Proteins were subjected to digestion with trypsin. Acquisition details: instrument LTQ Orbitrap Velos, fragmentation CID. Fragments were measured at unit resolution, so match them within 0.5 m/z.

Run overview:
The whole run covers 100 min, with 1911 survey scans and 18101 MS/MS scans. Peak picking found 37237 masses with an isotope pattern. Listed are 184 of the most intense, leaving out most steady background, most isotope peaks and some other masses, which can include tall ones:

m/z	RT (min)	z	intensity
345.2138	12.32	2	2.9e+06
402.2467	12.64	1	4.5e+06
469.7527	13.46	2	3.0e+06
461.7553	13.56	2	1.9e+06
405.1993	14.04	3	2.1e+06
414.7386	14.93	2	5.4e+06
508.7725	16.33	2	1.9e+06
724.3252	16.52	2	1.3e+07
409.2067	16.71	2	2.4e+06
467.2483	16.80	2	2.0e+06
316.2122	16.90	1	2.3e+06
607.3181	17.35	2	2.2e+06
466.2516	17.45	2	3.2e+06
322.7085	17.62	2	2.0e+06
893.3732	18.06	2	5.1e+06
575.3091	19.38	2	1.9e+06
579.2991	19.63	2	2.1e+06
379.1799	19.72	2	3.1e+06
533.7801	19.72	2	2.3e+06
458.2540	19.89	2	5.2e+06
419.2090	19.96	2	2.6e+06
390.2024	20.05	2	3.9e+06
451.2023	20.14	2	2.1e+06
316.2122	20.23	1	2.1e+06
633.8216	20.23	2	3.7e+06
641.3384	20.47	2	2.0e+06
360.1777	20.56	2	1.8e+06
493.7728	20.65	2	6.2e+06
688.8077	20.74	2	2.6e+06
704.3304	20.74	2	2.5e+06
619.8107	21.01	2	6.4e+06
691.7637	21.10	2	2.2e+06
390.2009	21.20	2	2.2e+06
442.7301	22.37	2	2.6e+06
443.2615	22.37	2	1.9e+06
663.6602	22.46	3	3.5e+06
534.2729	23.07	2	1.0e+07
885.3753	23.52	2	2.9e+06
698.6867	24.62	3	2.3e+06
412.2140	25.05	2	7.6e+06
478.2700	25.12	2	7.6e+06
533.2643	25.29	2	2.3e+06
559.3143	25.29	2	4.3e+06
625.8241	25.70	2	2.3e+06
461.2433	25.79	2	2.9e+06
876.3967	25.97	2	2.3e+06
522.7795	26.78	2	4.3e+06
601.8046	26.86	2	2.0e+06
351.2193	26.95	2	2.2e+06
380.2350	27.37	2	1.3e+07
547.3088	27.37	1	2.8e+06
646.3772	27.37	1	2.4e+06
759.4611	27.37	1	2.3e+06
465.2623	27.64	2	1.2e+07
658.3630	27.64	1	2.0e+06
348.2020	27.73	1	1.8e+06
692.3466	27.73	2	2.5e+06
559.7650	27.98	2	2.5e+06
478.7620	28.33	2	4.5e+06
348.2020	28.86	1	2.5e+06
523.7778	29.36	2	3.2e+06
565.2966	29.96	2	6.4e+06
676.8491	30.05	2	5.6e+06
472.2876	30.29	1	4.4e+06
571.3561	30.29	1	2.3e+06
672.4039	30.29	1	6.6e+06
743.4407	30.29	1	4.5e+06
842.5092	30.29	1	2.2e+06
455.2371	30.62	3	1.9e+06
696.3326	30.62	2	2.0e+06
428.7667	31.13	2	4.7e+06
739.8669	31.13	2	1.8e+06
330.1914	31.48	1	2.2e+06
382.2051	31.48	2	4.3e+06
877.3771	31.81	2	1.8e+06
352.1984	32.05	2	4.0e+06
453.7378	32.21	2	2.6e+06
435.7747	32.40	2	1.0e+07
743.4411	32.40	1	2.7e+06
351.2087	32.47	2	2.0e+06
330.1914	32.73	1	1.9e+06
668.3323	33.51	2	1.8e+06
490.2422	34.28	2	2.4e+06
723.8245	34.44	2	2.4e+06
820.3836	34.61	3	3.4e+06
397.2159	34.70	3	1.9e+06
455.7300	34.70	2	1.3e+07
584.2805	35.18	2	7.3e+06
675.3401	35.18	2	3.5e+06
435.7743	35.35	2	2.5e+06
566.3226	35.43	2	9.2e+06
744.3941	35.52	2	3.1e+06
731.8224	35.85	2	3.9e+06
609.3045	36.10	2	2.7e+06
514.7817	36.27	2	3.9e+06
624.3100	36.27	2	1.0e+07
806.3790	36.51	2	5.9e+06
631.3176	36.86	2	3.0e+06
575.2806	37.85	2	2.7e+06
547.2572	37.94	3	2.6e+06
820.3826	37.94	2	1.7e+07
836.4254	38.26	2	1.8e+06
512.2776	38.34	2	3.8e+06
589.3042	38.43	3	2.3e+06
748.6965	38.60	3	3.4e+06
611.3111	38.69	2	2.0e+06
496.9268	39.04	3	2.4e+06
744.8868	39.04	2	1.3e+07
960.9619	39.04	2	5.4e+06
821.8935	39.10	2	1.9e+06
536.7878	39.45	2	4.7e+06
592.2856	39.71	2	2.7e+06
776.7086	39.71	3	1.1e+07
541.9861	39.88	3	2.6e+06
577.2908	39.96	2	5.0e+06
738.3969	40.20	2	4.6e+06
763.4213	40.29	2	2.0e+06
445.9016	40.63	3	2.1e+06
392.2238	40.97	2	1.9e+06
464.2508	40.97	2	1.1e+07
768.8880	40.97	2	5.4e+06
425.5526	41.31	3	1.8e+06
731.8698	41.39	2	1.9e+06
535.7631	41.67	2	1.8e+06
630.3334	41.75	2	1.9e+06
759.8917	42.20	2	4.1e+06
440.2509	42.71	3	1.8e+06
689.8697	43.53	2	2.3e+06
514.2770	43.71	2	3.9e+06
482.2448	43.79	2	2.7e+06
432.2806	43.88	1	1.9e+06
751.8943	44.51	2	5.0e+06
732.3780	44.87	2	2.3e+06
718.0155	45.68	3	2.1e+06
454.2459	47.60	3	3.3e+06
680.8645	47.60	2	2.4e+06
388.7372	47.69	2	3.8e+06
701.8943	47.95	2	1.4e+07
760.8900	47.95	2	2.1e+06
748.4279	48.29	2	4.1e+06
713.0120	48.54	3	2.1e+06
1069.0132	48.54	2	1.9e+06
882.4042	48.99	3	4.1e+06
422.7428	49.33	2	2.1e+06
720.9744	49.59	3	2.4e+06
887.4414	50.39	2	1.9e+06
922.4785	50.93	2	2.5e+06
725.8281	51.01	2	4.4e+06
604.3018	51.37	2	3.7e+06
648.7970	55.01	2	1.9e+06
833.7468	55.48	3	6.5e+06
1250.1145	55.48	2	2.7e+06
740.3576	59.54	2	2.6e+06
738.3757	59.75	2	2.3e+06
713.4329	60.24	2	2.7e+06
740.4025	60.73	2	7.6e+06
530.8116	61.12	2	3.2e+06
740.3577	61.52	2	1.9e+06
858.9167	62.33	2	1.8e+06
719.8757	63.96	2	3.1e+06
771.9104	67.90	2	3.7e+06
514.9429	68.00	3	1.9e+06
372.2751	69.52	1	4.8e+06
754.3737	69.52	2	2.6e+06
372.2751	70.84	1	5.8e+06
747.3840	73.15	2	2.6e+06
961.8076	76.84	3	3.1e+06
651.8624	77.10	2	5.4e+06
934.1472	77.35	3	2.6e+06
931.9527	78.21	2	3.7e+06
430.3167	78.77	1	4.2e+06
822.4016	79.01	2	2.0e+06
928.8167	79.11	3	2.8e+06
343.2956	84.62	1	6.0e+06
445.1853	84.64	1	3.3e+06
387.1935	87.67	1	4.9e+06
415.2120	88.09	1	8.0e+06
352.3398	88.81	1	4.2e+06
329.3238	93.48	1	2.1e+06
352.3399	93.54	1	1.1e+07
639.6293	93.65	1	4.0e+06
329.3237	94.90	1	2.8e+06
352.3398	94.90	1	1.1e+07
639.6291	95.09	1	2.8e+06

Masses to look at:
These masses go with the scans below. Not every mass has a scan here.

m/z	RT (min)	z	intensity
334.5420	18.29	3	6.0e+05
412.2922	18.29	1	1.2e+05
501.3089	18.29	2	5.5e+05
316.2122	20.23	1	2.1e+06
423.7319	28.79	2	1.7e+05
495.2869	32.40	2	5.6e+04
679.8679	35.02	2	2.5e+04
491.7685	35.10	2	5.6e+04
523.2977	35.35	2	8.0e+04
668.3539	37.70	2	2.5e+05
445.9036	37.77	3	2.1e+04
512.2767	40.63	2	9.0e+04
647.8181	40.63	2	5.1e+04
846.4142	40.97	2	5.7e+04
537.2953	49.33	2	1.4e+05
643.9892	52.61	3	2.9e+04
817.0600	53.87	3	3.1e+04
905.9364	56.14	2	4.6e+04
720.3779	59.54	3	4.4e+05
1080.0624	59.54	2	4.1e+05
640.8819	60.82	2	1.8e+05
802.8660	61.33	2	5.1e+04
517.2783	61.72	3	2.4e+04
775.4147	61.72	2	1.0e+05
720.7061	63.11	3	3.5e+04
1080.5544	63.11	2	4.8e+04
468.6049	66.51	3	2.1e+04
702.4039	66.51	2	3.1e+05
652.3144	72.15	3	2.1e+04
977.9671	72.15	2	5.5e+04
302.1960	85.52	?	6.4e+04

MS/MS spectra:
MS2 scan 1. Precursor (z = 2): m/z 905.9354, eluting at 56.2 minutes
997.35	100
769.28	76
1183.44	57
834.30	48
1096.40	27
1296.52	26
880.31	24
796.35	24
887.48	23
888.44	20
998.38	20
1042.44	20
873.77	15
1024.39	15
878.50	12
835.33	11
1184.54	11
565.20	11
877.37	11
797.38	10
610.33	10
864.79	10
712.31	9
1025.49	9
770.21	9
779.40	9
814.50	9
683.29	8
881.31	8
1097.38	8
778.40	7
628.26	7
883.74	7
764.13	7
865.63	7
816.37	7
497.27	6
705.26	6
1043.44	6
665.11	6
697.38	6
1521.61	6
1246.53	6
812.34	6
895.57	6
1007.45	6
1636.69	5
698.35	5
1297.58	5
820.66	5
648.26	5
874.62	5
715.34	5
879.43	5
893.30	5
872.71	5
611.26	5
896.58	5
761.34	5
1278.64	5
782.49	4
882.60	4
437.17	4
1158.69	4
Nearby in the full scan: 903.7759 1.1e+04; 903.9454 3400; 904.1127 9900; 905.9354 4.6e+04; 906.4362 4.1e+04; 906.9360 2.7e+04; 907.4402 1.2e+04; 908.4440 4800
Rank 1: GINTELSVVEGM(ox)QFDR
Reliability: 99%
Not ruled out: -
Peak labels: y3 +FDR 437.17, y4 +Q 565.20, y5 +M(ox) 712.31, y6 +G 769.28, y8 +VE 997.35, y9 +V 1096.40, y10 +S 1183.44, y11 +L 1296.52, y15(2+) 877.37, b6 628.26, b7 +S 715.34, b10 +VVE 1042.44, b12 +GM(ox) 1246.53, b14 +QF 1521.61, b15 +D 1636.69, y7-18 880.31, y11-18 1278.64, b5-18 497.27, b6-18 610.33, b7-18 697.38, b8-18 796.35, b10-18 1024.39, y6 isotope 770.21, b8-18 isotope 797.38, y8 isotope 998.38, b10-18 isotope 1025.49, b10 isotope 1043.44, y9 isotope 1097.38, y10 isotope 1184.54, y11 isotope 1297.58

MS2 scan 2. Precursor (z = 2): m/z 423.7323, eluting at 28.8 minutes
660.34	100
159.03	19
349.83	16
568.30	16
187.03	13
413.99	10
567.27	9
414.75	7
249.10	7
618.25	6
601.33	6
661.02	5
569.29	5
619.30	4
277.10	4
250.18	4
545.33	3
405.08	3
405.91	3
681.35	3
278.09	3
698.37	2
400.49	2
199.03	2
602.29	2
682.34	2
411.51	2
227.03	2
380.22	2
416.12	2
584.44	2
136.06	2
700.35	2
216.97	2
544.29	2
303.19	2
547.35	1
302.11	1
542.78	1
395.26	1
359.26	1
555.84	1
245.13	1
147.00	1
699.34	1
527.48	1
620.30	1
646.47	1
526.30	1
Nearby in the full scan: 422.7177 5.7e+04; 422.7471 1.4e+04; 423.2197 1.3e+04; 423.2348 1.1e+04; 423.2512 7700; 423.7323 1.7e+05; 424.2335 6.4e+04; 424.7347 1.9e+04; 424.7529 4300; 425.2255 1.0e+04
Rank 1: SVDELGVK
Reliability: 99%
Not ruled out: -
Peak labels: y5 545.33, y6 +D 660.34, b2 +SV 187.03, b6 601.33, a2 159.03, b6 isotope 602.29

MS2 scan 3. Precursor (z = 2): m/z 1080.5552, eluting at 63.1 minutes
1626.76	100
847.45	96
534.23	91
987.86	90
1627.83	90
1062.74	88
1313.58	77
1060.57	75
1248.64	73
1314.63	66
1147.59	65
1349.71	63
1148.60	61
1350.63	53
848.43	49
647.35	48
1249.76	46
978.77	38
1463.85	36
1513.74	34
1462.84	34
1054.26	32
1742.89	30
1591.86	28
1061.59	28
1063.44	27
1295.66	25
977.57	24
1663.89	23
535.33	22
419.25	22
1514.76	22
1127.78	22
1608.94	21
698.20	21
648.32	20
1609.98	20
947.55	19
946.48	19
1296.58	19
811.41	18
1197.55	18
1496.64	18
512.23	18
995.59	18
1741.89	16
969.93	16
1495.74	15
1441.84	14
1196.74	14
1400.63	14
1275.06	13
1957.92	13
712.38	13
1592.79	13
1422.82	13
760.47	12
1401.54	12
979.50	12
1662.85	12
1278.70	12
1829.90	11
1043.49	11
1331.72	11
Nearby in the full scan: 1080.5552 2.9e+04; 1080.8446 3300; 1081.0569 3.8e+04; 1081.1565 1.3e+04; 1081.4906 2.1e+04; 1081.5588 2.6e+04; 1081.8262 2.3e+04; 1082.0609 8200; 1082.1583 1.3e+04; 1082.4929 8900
Rank 1: VSPVDAELTTSNVSLLN(deam)SQGK
Reliability: 95%
Not ruled out: -
Peak labels: y4 419.25, y5 +N(deam) 534.23, y6 +L 647.35, y7 +L 760.47, y8 +S 847.45, y9 +V 946.48, y10 +N 1060.57, y11 +S 1147.59, y12 +T 1248.64, y13 +T 1349.71, y14 +L 1462.84, y15 +E 1591.86, y16 +A 1662.85, y19(2+) +PVD 987.86, b7 698.20, b8 +L 811.41, b13 1313.58, b14 +S 1400.63, b15 +L 1513.74, b16 +L 1626.76, b17 +N(deam) 1741.89, y10-17 1043.49, y13-18 1331.72, b10-18 995.59, b12-17 1197.55, b13-18 1295.66, b15-18 1495.74, b16-18 1608.94, y5 isotope 535.33, y6 isotope 648.32, y8 isotope 848.43, y10 isotope 1061.59, y12 isotope 1249.76, b13-18 isotope 1296.58, b13 isotope 1314.63, y13 isotope 1350.63, b14 isotope 1401.54, y14 isotope 1463.85, b15 isotope 1514.76, y15 isotope 1592.79, b16-18 isotope 1609.98, b16 isotope 1627.83

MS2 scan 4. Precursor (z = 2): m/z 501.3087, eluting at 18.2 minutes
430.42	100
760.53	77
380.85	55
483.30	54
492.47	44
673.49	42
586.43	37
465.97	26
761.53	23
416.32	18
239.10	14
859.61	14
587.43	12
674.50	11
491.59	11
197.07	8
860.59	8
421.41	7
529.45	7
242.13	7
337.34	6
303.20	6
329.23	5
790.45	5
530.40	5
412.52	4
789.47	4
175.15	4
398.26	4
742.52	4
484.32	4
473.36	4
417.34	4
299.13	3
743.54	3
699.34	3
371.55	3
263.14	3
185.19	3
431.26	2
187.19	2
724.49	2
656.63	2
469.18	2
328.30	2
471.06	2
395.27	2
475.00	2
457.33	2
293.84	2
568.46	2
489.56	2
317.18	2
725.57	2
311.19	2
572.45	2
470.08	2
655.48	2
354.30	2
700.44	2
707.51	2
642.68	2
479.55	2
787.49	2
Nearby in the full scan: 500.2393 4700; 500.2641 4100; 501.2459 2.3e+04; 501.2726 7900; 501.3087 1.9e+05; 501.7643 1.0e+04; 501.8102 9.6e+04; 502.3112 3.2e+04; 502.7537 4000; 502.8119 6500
Rank 1: AAVSSGIIKR
Reliability: 99%
Not ruled out: -
Peak labels: y1 +R 175.15, y2 +K 303.20, y3 +I 416.32, y4 +I 529.45, y5 +G 586.43, y6 +S 673.49, y6(2+) 337.34, y7 +S 760.53, y7(2+) 380.85, y8 +V 859.61, y8(2+) 430.42, y9(2+) +A 465.97, b3 +AAV 242.13, b4 +S 329.23, b6 +SG 473.36, b8 +II 699.34, y7-18 742.52, prec-18(2+) 492.47, y3 isotope 417.34, y5 isotope 587.43, y6 isotope 674.50, b8 isotope 700.44, y7 isotope 761.53, y8 isotope 860.59

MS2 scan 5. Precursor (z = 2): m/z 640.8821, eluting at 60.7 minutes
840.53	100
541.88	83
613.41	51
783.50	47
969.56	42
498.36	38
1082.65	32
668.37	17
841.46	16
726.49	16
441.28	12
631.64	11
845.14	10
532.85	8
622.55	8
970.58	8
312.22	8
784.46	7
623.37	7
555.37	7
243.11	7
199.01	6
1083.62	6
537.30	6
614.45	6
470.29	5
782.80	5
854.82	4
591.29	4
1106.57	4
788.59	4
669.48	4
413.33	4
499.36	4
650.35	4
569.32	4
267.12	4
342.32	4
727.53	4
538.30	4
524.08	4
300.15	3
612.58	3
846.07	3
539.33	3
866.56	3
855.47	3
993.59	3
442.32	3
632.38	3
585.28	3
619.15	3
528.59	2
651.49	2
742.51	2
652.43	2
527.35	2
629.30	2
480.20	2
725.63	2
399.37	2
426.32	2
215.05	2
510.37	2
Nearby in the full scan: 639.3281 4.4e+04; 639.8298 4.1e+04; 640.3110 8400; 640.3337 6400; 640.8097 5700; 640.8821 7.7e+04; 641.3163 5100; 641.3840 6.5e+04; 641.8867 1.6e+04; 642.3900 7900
Rank 1: VVLEGGIDPLLR
Reliability: 99%
Not ruled out: -
Peak labels: y5 613.41, y6 +I 726.49, y7 +G 783.50, y8 +G 840.53, y9 +E 969.56, y10 +L 1082.65, y10(2+) 541.88, b3 +VVL 312.22, b4 +E 441.28, b6 +GG 555.37, b7 +I 668.37, b10 +DPL 993.59, b11 +L 1106.57, y10-18(2+) 532.85, b6-18 537.30, b7-18 650.35, a4 413.33, a5 470.29, a6 527.35, y4 or b5 498.36, prec-18(2+) 631.64, b4 isotope 442.32, y5 isotope 614.45, b7 isotope 669.48, y6 isotope 727.53, y7 isotope 784.46, y8 isotope 841.46, y9 isotope 970.58, y10 isotope 1083.62

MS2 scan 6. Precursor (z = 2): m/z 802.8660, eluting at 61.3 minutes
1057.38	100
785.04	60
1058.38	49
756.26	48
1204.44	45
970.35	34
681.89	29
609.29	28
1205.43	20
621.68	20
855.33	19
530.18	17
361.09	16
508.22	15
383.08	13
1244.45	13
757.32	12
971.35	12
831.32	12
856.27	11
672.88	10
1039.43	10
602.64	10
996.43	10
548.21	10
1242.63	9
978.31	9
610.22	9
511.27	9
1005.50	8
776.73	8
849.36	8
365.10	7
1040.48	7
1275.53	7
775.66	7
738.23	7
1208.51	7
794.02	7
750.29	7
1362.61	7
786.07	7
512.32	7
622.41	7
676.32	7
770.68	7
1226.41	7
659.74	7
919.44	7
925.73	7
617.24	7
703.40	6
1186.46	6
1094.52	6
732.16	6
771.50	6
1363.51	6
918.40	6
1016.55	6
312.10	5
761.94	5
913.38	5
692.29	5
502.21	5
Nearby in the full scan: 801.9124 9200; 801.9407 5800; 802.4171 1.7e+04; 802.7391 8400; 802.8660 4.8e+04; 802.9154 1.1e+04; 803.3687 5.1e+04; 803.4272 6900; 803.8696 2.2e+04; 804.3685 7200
Rank 1: ELSAFSDVM(ox)TFGER
Reliability: 99%
Not ruled out: -
Peak labels: y3 +GER 361.09, y4 +F 508.22, y5 +T 609.29, y6 +M(ox) 756.26, y7 +V 855.33, y8 +D 970.35, y9 +S 1057.38, y10 +F 1204.44, y10(2+) 602.64, y11 +A 1275.53, y12 +S 1362.61, y12(2+) 681.89, b5 548.21, b7 +SD 750.29, b8 +V 849.36, b9 +M(ox) 996.43, b11 +TF 1244.45, y9-18 1039.43, y10-18 1186.46, y12-18(2+) 672.88, b3-18 312.10, b4-18 383.08, b5-18 530.18, b6-18 617.24, b7-18 732.16, b8-18 831.32, b9-18 978.31, b11-18 1226.41, y5 isotope 610.22, y6 isotope 757.32, y7 isotope 856.27, y8 isotope 971.35, y9-18 isotope 1040.48, y9 isotope 1058.38, y10 isotope 1205.43, y12 isotope 1363.51

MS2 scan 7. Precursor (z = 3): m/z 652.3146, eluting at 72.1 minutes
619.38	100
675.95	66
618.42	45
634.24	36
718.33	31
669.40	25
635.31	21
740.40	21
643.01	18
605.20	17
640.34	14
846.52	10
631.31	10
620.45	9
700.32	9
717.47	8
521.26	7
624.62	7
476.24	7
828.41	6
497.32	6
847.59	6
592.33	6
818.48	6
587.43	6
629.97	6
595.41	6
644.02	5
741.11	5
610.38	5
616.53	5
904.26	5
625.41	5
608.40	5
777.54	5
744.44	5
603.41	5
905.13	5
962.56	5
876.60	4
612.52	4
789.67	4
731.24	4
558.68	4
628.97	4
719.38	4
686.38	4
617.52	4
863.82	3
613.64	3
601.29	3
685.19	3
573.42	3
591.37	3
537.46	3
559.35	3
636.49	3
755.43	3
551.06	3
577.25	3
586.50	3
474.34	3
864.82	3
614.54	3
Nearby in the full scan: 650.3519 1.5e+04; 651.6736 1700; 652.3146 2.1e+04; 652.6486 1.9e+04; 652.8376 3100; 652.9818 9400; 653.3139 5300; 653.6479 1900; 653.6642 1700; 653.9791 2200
Rank 1: GDM(ox)GVEIPFM(ox)EVPFVQK
Reliability: 99%
Not ruled out: -
Peak labels: y4 521.26, y5 +P 618.42, y6 +V 717.47, y7 +E 846.52, y10(2+) +PFM(ox) 619.38, y11(2+) +I 675.95, y12(2+) +E 740.40, b5 476.24, b6 +E 605.20, b7 +I 718.33, b9 +PF 962.56, b12(2+) +M(ox)EV 669.40, b7-18 700.32, b7 isotope 719.38, y7 isotope 847.59

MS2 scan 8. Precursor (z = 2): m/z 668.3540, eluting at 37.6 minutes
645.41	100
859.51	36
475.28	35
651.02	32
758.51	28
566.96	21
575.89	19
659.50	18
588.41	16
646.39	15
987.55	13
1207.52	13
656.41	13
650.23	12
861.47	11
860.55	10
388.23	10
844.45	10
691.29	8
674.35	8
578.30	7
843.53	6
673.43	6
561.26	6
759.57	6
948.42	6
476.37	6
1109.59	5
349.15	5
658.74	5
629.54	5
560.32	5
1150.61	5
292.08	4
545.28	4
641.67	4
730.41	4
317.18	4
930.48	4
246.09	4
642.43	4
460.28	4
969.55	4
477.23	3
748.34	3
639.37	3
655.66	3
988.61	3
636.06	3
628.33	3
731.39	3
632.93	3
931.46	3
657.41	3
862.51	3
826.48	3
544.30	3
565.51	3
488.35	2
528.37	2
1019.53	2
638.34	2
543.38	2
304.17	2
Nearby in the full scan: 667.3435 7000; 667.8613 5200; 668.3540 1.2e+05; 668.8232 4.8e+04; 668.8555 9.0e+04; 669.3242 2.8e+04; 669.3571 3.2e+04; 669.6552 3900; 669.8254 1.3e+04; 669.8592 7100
Rank 1: ANYQTIGLSAAAR
Reliability: 99%
Not ruled out: -
Peak labels: y2 +AR 246.09, y3 +A 317.18, y4 +A 388.23, y5 +S 475.28, y6 +L 588.41, y7 +G 645.41, y8 +I 758.51, y9 +T 859.51, y10 +Q 987.55, y11 +Y 1150.61, y11(2+) 575.89, y12(2+) +N 632.93, b3 +ANY 349.15, b4 +Q 477.23, b5 +T 578.30, b6 +I 691.29, b7 +G 748.34, b8 +L 861.47, b9 +S 948.42, b10 +A 1019.53, y7-17 628.33, y10-18 969.55, y11-18(2+) 566.96, b4-17 460.28, b5-18 560.32, b5-17 561.26, b6-18 673.43, b6-17 674.35, b7-18 730.41, b8-18 843.53, b8-17 844.45, b9-18 930.48, prec-18(2+) 659.50, y5 isotope 476.37, y7 isotope 646.39, y8 isotope 759.57, y9 isotope 860.55, b8 isotope 862.51, y10 isotope 988.61

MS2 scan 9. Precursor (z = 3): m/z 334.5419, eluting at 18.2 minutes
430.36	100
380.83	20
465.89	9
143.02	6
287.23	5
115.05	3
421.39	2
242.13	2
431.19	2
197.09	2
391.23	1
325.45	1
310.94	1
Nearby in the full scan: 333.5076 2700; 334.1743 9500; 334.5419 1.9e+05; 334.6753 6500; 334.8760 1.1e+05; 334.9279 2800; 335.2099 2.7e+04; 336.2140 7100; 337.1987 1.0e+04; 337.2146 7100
Same neutral mass as scan 4, in a different charge state and at about the same time. Recurring here: that scan's y7(2+), y8(2+) and y9(2+).
Rank 1: AAVSSGIIKR
Reliability: 90%
Not ruled out: -
Peak labels: y7(2+) 380.83, y8(2+) +V 430.36, y8(3+) 287.23, y9(2+) +A 465.89, b2 +AA 143.02, y8-18(2+) 421.39, a2 115.05

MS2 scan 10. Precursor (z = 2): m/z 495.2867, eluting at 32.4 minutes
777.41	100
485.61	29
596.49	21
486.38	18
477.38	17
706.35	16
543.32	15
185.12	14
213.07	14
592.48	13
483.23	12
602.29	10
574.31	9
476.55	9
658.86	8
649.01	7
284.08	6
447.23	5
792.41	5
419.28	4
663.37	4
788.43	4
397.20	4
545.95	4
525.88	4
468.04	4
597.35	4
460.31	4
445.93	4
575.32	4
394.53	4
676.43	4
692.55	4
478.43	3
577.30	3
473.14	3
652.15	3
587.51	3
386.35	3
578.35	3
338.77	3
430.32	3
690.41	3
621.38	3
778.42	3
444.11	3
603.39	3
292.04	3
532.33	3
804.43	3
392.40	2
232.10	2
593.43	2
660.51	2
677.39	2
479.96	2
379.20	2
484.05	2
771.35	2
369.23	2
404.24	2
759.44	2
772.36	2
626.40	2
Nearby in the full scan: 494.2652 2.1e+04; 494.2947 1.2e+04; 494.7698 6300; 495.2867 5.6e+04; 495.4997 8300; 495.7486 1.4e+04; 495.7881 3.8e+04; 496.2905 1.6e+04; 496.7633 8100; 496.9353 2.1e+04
Rank 1: unidentified

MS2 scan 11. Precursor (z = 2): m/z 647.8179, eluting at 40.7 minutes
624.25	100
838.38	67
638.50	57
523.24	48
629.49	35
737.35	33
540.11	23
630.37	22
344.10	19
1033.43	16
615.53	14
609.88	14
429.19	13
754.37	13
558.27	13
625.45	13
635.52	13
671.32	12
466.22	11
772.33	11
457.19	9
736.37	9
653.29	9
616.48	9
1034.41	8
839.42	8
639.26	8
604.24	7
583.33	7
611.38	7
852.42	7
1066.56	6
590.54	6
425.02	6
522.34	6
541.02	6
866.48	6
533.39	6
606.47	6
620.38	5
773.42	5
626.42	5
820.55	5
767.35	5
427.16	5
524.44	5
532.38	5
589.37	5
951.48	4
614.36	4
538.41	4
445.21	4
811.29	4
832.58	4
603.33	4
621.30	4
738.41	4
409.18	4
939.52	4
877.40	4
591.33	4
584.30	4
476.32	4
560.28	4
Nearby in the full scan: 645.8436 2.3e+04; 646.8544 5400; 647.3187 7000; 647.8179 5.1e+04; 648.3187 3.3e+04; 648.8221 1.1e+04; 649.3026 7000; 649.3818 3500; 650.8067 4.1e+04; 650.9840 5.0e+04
Rank 1: LDDITITGGM(ox)SR
Reliability: 99%
Not ruled out: -
Peak labels: y3 +M(ox)SR 409.18, y4 +G 466.22, y5 +G 523.24, y6 +T 624.25, y7 +I 737.35, y8 +T 838.38, y9 +I 951.48, y9(2+) 476.32, y10 +D 1066.56, b3 +LDD 344.10, b4 +I 457.19, b5 +T 558.27, b6 +I 671.32, b7 +T 772.33, b10 +GGM(ox) 1033.43, b5-18 540.11, b6-18 653.29, b7-18 754.37, a4 429.19, prec-18(2+) 638.50, y5 isotope 524.44, b5-18 isotope 541.02, y6 isotope 625.45, y7 isotope 738.41, b7 isotope 773.42, y8 isotope 839.42, b10 isotope 1034.41

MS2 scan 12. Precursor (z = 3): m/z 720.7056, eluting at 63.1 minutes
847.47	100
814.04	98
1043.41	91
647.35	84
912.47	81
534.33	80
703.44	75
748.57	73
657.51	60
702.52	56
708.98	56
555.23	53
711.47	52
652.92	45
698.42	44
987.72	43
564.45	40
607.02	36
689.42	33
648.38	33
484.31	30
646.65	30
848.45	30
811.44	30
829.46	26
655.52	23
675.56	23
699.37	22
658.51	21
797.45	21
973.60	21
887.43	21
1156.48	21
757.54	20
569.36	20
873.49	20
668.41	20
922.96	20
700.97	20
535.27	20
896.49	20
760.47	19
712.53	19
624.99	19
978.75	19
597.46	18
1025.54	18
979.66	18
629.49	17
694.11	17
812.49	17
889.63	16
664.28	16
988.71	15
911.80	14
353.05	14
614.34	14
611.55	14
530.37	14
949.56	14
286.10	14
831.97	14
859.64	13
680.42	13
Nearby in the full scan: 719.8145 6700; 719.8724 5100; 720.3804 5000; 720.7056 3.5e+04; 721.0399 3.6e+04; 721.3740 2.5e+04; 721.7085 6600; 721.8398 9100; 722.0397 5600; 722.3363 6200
The same neutral mass as scan 3, in a different charge state and at about the same time. The peaks in common include that scan's b7, b8, y5, y6, y7, y8 and y19(2+).
Rank 1: VSPVDAELTTSNVSLLN(deam)SQGK
Reliability: 65%
Not ruled out: VSPVDAELTTSNVSLLNSQ(deam)GK 30%
The peaks do not settle the modification site.
Peak labels, assuming the first: y5 534.33, y6 +L 647.35, y7 +L 760.47, y8 +S 847.47, y12(2+) 624.99, y13(2+) +T 675.56, y16(2+) +AEL 831.97, y17(2+) +D 889.63, y19(2+) +PV 987.72, b6 569.36, b7 +E 698.42, b8 +L 811.44, b9 +T 912.47, b13(2+) 657.51, b14(2+) +S 700.97, b15(2+) +L 757.54, b16(2+) +L 814.04, y8-18 829.46, b7-18 680.42, b15-18(2+) 748.57, y5 isotope 535.27, y6 isotope 648.38, b7 isotope 699.37, b8 isotope 812.49, y8 isotope 848.45

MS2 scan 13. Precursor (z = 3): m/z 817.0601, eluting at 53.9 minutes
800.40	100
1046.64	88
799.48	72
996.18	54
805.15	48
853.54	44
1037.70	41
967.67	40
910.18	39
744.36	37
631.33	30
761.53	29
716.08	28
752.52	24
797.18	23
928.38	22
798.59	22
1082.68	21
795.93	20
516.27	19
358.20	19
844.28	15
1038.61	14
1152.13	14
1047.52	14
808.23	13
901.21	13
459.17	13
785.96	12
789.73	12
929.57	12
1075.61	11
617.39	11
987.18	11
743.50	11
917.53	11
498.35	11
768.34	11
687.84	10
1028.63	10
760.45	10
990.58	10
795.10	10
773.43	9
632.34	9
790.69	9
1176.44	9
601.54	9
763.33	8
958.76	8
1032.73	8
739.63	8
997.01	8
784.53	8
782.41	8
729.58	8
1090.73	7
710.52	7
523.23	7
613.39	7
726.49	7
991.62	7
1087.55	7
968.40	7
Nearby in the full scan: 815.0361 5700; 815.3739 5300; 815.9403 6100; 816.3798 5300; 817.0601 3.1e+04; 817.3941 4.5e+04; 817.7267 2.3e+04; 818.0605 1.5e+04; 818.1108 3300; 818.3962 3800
Rank 1: GLDPHDQPNIDATM(ox)IALDGTPNK
Reliability: 99%
Not ruled out: -
Peak labels: y3 +PNK 358.20, y4 +T 459.17, y5 +G 516.27, y6 +D 631.33, y7 +L 744.36, y9 +IA 928.38, y10 +M(ox) 1075.61, y11 +T 1176.44, y20(2+) 1082.68, b7 763.33, b10 +PNI 1087.55, b13(2+) +DAT 687.84, b14(2+) +M(ox) 761.53, b16(2+) +IA 853.54, b17(2+) +L 910.18, b18(2+) +D 967.67, b19(2+) +G 996.18, b20(2+) +T 1046.64, b22(2+) +PN 1152.13, y6-18 613.39, y7-18 726.49, y14-18(2+) 729.58, b14-18(2+) 752.52, b19-18(2+) 987.18, b20-18(2+) 1037.70, y6 isotope 632.34, y9 isotope 929.57

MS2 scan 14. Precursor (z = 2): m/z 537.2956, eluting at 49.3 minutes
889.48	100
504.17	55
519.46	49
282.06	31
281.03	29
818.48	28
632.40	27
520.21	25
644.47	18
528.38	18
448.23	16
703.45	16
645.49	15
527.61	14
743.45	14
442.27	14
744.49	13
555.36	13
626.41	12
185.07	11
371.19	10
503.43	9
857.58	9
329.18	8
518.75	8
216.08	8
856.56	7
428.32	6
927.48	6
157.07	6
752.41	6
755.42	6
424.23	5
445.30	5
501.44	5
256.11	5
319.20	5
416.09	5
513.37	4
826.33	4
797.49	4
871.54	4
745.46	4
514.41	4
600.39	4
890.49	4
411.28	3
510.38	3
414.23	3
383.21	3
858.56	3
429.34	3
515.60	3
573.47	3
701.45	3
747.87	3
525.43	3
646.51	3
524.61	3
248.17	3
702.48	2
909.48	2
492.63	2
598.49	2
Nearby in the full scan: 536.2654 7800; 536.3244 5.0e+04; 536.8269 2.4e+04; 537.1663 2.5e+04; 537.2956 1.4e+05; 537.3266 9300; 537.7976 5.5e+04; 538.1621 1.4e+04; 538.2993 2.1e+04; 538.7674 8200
Rank 1: AIADAIAEATK
Reliability: 99%
Not ruled out: -
Peak labels: y2 +TK 248.17, y3 +A 319.20, y4 +E 448.23, y5 +A 519.46, y6 +I 632.40, y7 +A 703.45, y8 +D 818.48, y9 +A 889.48, y9(2+) 445.30, b2 +AI 185.07, b3 +A 256.11, b4 +D 371.19, b5 +A 442.27, b6 +I 555.36, b7 +A 626.41, b8 +E 755.42, b10 +AT 927.48, y9-18 871.54, b5-18 424.23, b10-18 909.48, a5 414.23, prec-18(2+) 528.38, y9 isotope 890.49

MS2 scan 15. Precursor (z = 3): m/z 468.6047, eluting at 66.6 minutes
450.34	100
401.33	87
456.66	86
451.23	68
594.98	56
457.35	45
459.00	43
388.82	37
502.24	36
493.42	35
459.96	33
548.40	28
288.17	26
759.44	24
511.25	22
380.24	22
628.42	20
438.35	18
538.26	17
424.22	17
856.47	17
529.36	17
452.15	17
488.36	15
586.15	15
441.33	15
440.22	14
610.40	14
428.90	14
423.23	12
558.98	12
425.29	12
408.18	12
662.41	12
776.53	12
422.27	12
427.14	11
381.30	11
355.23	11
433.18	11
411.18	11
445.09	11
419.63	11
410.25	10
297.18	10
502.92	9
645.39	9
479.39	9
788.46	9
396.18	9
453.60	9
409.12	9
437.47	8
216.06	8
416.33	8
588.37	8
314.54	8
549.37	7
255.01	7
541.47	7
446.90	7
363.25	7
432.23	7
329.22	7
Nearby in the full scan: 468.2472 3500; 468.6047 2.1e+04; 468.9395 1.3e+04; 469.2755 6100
Rank 1: NTLSLVNNFIIR
Reliability: 99%
Not ruled out: -
Peak labels: y2 +IR 288.17, y3 +I 401.33, y4 +F 548.40, y5 +N 662.41, y6 +N 776.53, y6(2+) 388.82, y7(2+) +V 438.35, y9(2+) +SL 538.26, y10(2+) +L 594.98, b2 +NT 216.06, b3 +L 329.22, b4 +S 416.33, b5 +L 529.36, b6 +V 628.42, b8 +NN 856.47, b8(2+) 428.90, b9(2+) +F 502.24, b10(2+) +I 558.98, b6-18 610.40, b9-18(2+) 493.42, y11(2+) or y5-17 645.39, y4 isotope 549.37

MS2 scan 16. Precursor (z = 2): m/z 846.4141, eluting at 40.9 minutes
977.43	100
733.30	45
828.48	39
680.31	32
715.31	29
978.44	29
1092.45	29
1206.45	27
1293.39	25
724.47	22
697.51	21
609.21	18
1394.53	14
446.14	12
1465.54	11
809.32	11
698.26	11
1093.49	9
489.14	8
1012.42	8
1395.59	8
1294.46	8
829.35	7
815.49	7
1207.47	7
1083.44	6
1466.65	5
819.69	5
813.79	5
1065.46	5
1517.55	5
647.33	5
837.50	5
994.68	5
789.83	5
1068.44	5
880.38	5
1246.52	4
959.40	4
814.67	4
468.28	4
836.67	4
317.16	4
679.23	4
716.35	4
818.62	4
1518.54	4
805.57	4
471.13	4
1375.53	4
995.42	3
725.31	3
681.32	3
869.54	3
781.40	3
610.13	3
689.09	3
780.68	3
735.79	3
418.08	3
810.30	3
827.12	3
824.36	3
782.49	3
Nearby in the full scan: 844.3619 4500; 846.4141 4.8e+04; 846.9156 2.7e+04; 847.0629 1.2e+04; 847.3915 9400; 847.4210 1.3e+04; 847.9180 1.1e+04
Rank 1: IIATSNDPAEAYEAAR
Reliability: 99%
Not ruled out: -
Peak labels: y3 +AAR 317.16, y4 +E 446.14, y5 +Y 609.21, y6 +A 680.31, y7 +E 809.32, y8 +A 880.38, y9 +P 977.43, y9(2+) 489.14, y10 +D 1092.45, y11 +N 1206.45, y12 +S 1293.39, y12(2+) 647.33, y13 +T 1394.53, y14 +A 1465.54, y14(2+) 733.30, y15(2+) +I 789.83, b7 715.31, b10 +PAE 1012.42, b11 +A 1083.44, b12 +Y 1246.52, b13 +E 1375.53, b15 +AA 1517.55, y9-18 959.40, y14-18(2+) 724.47, b5-18 468.28, b7-17 698.26, b10-17 995.42, b11-18 1065.46, prec-18(2+) 837.50, y5 isotope 610.13, y6 isotope 681.32, b7 isotope 716.35, y7 isotope 810.30, y9 isotope 978.44, y10 isotope 1093.49, y11 isotope 1207.47, y12 isotope 1294.46, y13 isotope 1395.59, y14 isotope 1466.65, b15 isotope 1518.54

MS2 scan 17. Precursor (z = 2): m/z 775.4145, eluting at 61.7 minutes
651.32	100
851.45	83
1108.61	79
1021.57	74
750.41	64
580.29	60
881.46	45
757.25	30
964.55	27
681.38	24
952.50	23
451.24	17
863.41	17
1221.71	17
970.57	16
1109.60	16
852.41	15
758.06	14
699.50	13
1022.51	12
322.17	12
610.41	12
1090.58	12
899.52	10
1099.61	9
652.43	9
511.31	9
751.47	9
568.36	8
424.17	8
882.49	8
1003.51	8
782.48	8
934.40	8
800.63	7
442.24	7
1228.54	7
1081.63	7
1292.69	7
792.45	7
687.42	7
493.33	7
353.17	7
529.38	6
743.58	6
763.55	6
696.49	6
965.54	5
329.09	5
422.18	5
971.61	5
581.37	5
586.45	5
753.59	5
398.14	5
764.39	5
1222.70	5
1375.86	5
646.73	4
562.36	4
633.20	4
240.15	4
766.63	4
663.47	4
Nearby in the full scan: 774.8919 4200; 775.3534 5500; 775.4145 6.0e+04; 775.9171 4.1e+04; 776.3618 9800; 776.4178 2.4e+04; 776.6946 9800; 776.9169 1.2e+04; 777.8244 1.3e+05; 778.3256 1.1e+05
Rank 1: ASVALSGLTVAEEFR
Reliability: 99%
Not ruled out: -
Peak labels: y2 +FR 322.17, y3 +E 451.24, y4 +E 580.29, y5 +A 651.32, y6 +V 750.41, y7 +T 851.45, y8 +L 964.55, y9 +G 1021.57, y10 +S 1108.61, y11 +L 1221.71, y12 +A 1292.69, y13(2+) +V 696.49, b4 329.09, b5 +L 442.24, b6 +S 529.38, b7 +G 586.45, b8 +L 699.50, b10 +TV 899.52, b11 +A 970.57, b12 +E 1099.61, b13 +E 1228.54, b14 +F 1375.86, y4-18 562.36, y9-18 1003.51, y10-18 1090.58, y13-18(2+) 687.42, b3-18 240.15, b5-18 424.17, b6-18 511.31, b7-18 568.36, b8-18 681.38, b9-18 782.48, b10-18 881.46, b11-18 952.50, b12-18 1081.63, prec-18(2+) 766.63, y4 isotope 581.37, y5 isotope 652.43, y6 isotope 751.47, y7 isotope 852.41, b10-18 isotope 882.49, y8 isotope 965.54, b11 isotope 971.61, y9 isotope 1022.51, y10 isotope 1109.60, y11 isotope 1222.70

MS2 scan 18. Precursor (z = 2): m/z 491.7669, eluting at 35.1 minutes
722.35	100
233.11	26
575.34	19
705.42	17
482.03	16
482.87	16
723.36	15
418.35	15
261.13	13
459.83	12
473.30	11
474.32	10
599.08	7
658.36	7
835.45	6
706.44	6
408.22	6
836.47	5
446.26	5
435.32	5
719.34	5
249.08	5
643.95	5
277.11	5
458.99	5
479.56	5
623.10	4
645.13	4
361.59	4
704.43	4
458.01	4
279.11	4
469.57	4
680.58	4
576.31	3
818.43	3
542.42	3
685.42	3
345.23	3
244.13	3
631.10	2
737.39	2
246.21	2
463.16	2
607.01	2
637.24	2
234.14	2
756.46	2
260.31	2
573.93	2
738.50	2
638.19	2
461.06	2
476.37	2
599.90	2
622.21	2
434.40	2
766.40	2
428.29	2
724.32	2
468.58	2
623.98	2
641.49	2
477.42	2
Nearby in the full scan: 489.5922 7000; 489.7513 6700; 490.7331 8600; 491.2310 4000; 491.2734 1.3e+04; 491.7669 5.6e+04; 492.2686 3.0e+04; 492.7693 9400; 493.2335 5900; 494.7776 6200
Rank 1: FLM(ox)ETVVK
Reliability: 99%
Not ruled out: -
Peak labels: y2 +VK 246.21, y3 +V 345.23, y4 +T 446.26, y5 +E 575.34, y6 +M(ox) 722.35, y7 +L 835.45, y7(2+) 418.35, b2 +FL 261.13, b3 +M(ox) 408.22, b6 +ETV 737.39, y4-18 428.29, y6-18 704.43, y6-17 705.42, b6-18 719.34, a2 233.11, y5 isotope 576.31, y6-17 isotope 706.44, y6 isotope 723.36

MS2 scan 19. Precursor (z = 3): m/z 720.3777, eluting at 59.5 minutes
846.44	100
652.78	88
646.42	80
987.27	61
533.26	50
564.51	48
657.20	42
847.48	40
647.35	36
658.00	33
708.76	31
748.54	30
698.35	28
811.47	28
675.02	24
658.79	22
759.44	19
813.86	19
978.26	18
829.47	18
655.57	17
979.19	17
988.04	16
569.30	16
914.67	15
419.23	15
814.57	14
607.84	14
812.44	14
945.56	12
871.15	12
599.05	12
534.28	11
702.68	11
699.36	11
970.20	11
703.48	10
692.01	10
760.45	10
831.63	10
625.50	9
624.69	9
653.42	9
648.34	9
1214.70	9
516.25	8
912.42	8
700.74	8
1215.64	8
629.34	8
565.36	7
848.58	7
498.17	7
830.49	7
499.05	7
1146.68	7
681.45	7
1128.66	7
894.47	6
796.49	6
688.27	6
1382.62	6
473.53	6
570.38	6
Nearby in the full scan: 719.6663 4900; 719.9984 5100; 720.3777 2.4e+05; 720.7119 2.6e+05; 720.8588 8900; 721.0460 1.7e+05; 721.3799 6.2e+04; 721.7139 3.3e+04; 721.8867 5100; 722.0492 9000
Compared with scan 3, this peptide measures about 0.98 Da lighter. Shared peaks include that scan's b7, b8 and y4.
Rank 1: VSPVDAELTTSNVSLLNSQGK
Reliability: 99%
Not ruled out: -
Peak labels: y4 419.23, y5 +N 533.26, y6 +L 646.42, y7 +L 759.44, y8 +S 846.44, y9 +V 945.56, y9(2+) 473.53, y11 +SN 1146.68, y12(2+) +T 624.69, y13(2+) +T 675.02, y16(2+) +AEL 831.63, y19(2+) +PVD 987.27, b5 498.17, b6 +A 569.30, b7 +E 698.35, b8 +L 811.47, b9 +T 912.42, b12 +TSN 1214.70, b12(2+) 607.84, b13(2+) +V 657.20, b14(2+) +S 700.74, b16(2+) +LL 813.86, b17(2+) +N 871.15, b18(2+) +S 914.67, y5-17 516.25, y6-17 629.34, y8-17 829.47, y11-18 1128.66, b9-18 894.47, b14-18 1382.62, b14-18(2+) 692.01, b15-18(2+) 748.54, y5 isotope 534.28, b6 isotope 570.38, y6 isotope 647.35, b7 isotope 699.36, y7 isotope 760.45, b8 isotope 812.44, y8-17 isotope 830.49, y8 isotope 847.48, b12 isotope 1215.64

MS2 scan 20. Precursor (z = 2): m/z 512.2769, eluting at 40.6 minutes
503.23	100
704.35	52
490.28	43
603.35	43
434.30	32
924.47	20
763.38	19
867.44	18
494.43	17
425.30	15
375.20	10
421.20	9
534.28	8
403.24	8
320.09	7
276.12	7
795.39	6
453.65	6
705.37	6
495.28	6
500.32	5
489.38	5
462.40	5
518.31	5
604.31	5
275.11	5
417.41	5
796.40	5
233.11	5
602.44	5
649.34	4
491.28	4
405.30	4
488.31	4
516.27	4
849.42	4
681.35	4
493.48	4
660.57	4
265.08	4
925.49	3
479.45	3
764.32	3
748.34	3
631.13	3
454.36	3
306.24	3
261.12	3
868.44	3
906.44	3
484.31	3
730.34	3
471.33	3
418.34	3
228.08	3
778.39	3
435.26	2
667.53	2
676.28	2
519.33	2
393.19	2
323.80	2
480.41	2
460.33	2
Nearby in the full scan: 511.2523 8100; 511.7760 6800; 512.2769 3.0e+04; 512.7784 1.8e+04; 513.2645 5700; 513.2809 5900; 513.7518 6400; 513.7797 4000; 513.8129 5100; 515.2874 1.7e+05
Rank 1: VGYTLDVTR
Reliability: 99%
Not ruled out: -
Peak labels: y2 +TR 276.12, y3 +V 375.20, y4 +D 490.28, y5 +L 603.35, y6 +T 704.35, y7 +Y 867.44, y7(2+) 434.30, y8 +G 924.47, b3 +VGY 320.09, b4 +T 421.20, b5 +L 534.28, b6 +D 649.34, b7 +V 748.34, y7-18(2+) 425.30, y8-18 906.44, b4-18 403.24, b5-18 516.27, b7-18 730.34, a4 393.19, prec-18(2+) 503.23, y4 isotope 491.28, y5 isotope 604.31, y6 isotope 705.37, y7 isotope 868.44, y8 isotope 925.49

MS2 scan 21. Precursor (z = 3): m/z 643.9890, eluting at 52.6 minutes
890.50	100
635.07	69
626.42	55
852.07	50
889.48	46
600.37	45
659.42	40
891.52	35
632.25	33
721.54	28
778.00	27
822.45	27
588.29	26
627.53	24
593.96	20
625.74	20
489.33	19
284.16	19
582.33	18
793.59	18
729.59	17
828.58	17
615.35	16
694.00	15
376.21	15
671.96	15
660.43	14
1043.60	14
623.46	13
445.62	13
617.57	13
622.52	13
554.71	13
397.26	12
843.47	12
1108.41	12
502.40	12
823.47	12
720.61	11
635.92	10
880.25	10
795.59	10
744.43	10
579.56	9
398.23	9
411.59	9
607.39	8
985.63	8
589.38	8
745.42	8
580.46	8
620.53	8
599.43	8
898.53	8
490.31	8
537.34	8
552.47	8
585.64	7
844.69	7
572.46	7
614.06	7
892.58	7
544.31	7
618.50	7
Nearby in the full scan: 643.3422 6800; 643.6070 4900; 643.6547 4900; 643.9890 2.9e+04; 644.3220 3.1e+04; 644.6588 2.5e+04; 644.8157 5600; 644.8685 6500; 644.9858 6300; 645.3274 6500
Rank 1: GTSVQAAESNYYAVLTQK
Reliability: 99%
Not ruled out: -
Peak labels: y3 +TQK 376.21, y4 +L 489.33, y5 +V 588.29, y6 +A 659.42, y7 +Y 822.45, y8 +Y 985.63, y10(2+) +SN 593.96, y12(2+) +AE 694.00, y13(2+) +A 729.59, y14(2+) +Q 793.59, b6 544.31, b7 +A 615.35, b8 +E 744.43, b11 +SNY 1108.41, b11(2+) 554.71, b13(2+) +YA 671.96, b14(2+) +V 721.54, b15(2+) +L 778.00, b16(2+) +T 828.58, y4 isotope 490.31, y5 isotope 589.38, y6 isotope 660.43, y7 isotope 823.47

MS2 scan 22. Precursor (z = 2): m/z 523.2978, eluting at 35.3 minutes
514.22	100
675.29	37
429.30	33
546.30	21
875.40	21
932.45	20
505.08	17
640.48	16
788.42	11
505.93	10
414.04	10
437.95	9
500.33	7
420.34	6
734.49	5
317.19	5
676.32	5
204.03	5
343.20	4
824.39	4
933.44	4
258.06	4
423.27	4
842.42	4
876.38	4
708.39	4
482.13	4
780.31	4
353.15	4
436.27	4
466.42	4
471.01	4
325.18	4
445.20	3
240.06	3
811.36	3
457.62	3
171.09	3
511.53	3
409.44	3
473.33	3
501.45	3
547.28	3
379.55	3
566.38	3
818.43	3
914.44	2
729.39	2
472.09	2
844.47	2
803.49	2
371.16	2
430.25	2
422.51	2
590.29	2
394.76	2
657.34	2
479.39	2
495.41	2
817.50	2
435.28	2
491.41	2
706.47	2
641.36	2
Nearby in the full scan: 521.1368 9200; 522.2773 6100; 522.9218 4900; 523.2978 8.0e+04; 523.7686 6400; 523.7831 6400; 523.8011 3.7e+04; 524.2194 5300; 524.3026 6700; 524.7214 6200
Rank 1: IGSLETQLGK
Reliability: 99%
Not ruled out: -
Peak labels: y2 +GK 204.03, y3 +L 317.19, y4 +Q 445.20, y5 +T 546.30, y6 +E 675.29, y7 +L 788.42, y8 +S 875.40, y9 +G 932.45, b2 +IG 171.09, b3 +S 258.06, b4 +L 371.16, b5 +E 500.33, b7 +TQ 729.39, b8 +L 842.42, y6-18 657.34, y8-18(2+) 429.30, y9-18 914.44, b3-18 240.06, b4-18 353.15, b5-18 482.13, b8-18 824.39, a4 343.20, prec-18(2+) 514.22, b5 isotope 501.45, y5 isotope 547.28, y6 isotope 676.32, y8 isotope 876.38, y9 isotope 933.44

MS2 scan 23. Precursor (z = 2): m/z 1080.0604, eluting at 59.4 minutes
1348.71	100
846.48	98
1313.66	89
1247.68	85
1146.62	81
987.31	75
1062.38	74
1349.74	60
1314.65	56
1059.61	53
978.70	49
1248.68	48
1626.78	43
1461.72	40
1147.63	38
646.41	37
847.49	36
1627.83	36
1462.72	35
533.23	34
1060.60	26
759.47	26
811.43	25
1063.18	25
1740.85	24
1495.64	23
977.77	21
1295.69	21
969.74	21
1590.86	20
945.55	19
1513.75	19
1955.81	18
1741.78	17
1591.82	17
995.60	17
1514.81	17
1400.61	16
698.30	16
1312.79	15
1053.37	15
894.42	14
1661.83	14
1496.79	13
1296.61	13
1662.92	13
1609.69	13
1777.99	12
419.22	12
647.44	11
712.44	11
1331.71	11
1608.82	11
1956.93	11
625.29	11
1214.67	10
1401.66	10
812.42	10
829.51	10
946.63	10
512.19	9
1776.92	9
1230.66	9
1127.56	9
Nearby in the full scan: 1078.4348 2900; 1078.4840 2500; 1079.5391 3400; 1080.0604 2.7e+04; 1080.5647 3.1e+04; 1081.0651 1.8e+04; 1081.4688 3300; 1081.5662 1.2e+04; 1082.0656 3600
Same neutral mass as scan 19, in a different charge state and at about the same time. Shared peaks include that scan's y4, y5, y6, y7, y8, y9, y11 and y19(2+).
Rank 1: VSPVDAELTTSNVSLLNSQGK
Reliability: 99%
Not ruled out: -
Peak labels: y4 419.22, y5 +N 533.23, y6 +L 646.41, y7 +L 759.47, y8 +S 846.48, y9 +V 945.55, y10 +N 1059.61, y11 +S 1146.62, y12 +T 1247.68, y13 +T 1348.71, y14 +L 1461.72, y15 +E 1590.86, y16 +A 1661.83, y17 +D 1776.92, y19(2+) +PV 987.31, b7 698.30, b8 +L 811.43, b12 1214.67, b13 +V 1313.66, b14 +S 1400.61, b15 +L 1513.75, b16 +L 1626.78, b17 +N 1740.85, y8-17 829.51, y12-17 1230.66, y13-17 1331.71, b9-18 894.42, b10-18 995.60, b13-18 1295.69, b16-18 1608.82, y6 isotope 647.44, b8 isotope 812.42, y8 isotope 847.49, y9 isotope 946.63, y10 isotope 1060.60, y11 isotope 1147.63, y12 isotope 1248.68, b13 isotope 1314.65, y13 isotope 1349.74, b14 isotope 1401.66, y14 isotope 1462.72, b15 isotope 1514.81, y15 isotope 1591.82, b16 isotope 1627.83, y16 isotope 1662.92, b17 isotope 1741.78, y17 isotope 1777.99

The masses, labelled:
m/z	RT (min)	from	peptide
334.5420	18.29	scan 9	AAVSSGIIKR
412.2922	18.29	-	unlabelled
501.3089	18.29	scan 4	AAVSSGIIKR
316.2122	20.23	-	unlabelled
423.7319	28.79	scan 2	SVDELGVK
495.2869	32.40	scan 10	unlabelled
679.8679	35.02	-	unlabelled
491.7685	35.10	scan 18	FLM(ox)ETVVK
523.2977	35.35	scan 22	IGSLETQLGK
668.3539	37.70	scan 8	ANYQTIGLSAAAR
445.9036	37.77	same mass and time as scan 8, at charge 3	ANYQTIGLSAAAR
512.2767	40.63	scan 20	VGYTLDVTR
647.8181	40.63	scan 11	LDDITITGGM(ox)SR
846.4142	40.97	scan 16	IIATSNDPAEAYEAAR
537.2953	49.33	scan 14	AIADAIAEATK
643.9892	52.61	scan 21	GTSVQAAESNYYAVLTQK
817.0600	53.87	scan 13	GLDPHDQPNIDATM(ox)IALDGTPNK
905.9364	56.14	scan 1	GINTELSVVEGM(ox)QFDR
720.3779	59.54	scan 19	VSPVDAELTTSNVSLLNSQGK
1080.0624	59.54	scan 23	VSPVDAELTTSNVSLLNSQGK
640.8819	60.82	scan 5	VVLEGGIDPLLR
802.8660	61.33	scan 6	ELSAFSDVM(ox)TFGER
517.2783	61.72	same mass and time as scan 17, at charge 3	ASVALSGLTVAEEFR
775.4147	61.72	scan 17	ASVALSGLTVAEEFR
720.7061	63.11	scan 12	VSPVDAELTTSNVSLLN(deam)SQGK (site uncertain)
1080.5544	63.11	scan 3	VSPVDAELTTSNVSLLN(deam)SQGK
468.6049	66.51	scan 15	NTLSLVNNFIIR
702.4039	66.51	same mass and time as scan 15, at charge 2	NTLSLVNNFIIR
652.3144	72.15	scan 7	GDM(ox)GVEIPFM(ox)EVPFVQK
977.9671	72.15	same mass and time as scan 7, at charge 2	GDM(ox)GVEIPFM(ox)EVPFVQK
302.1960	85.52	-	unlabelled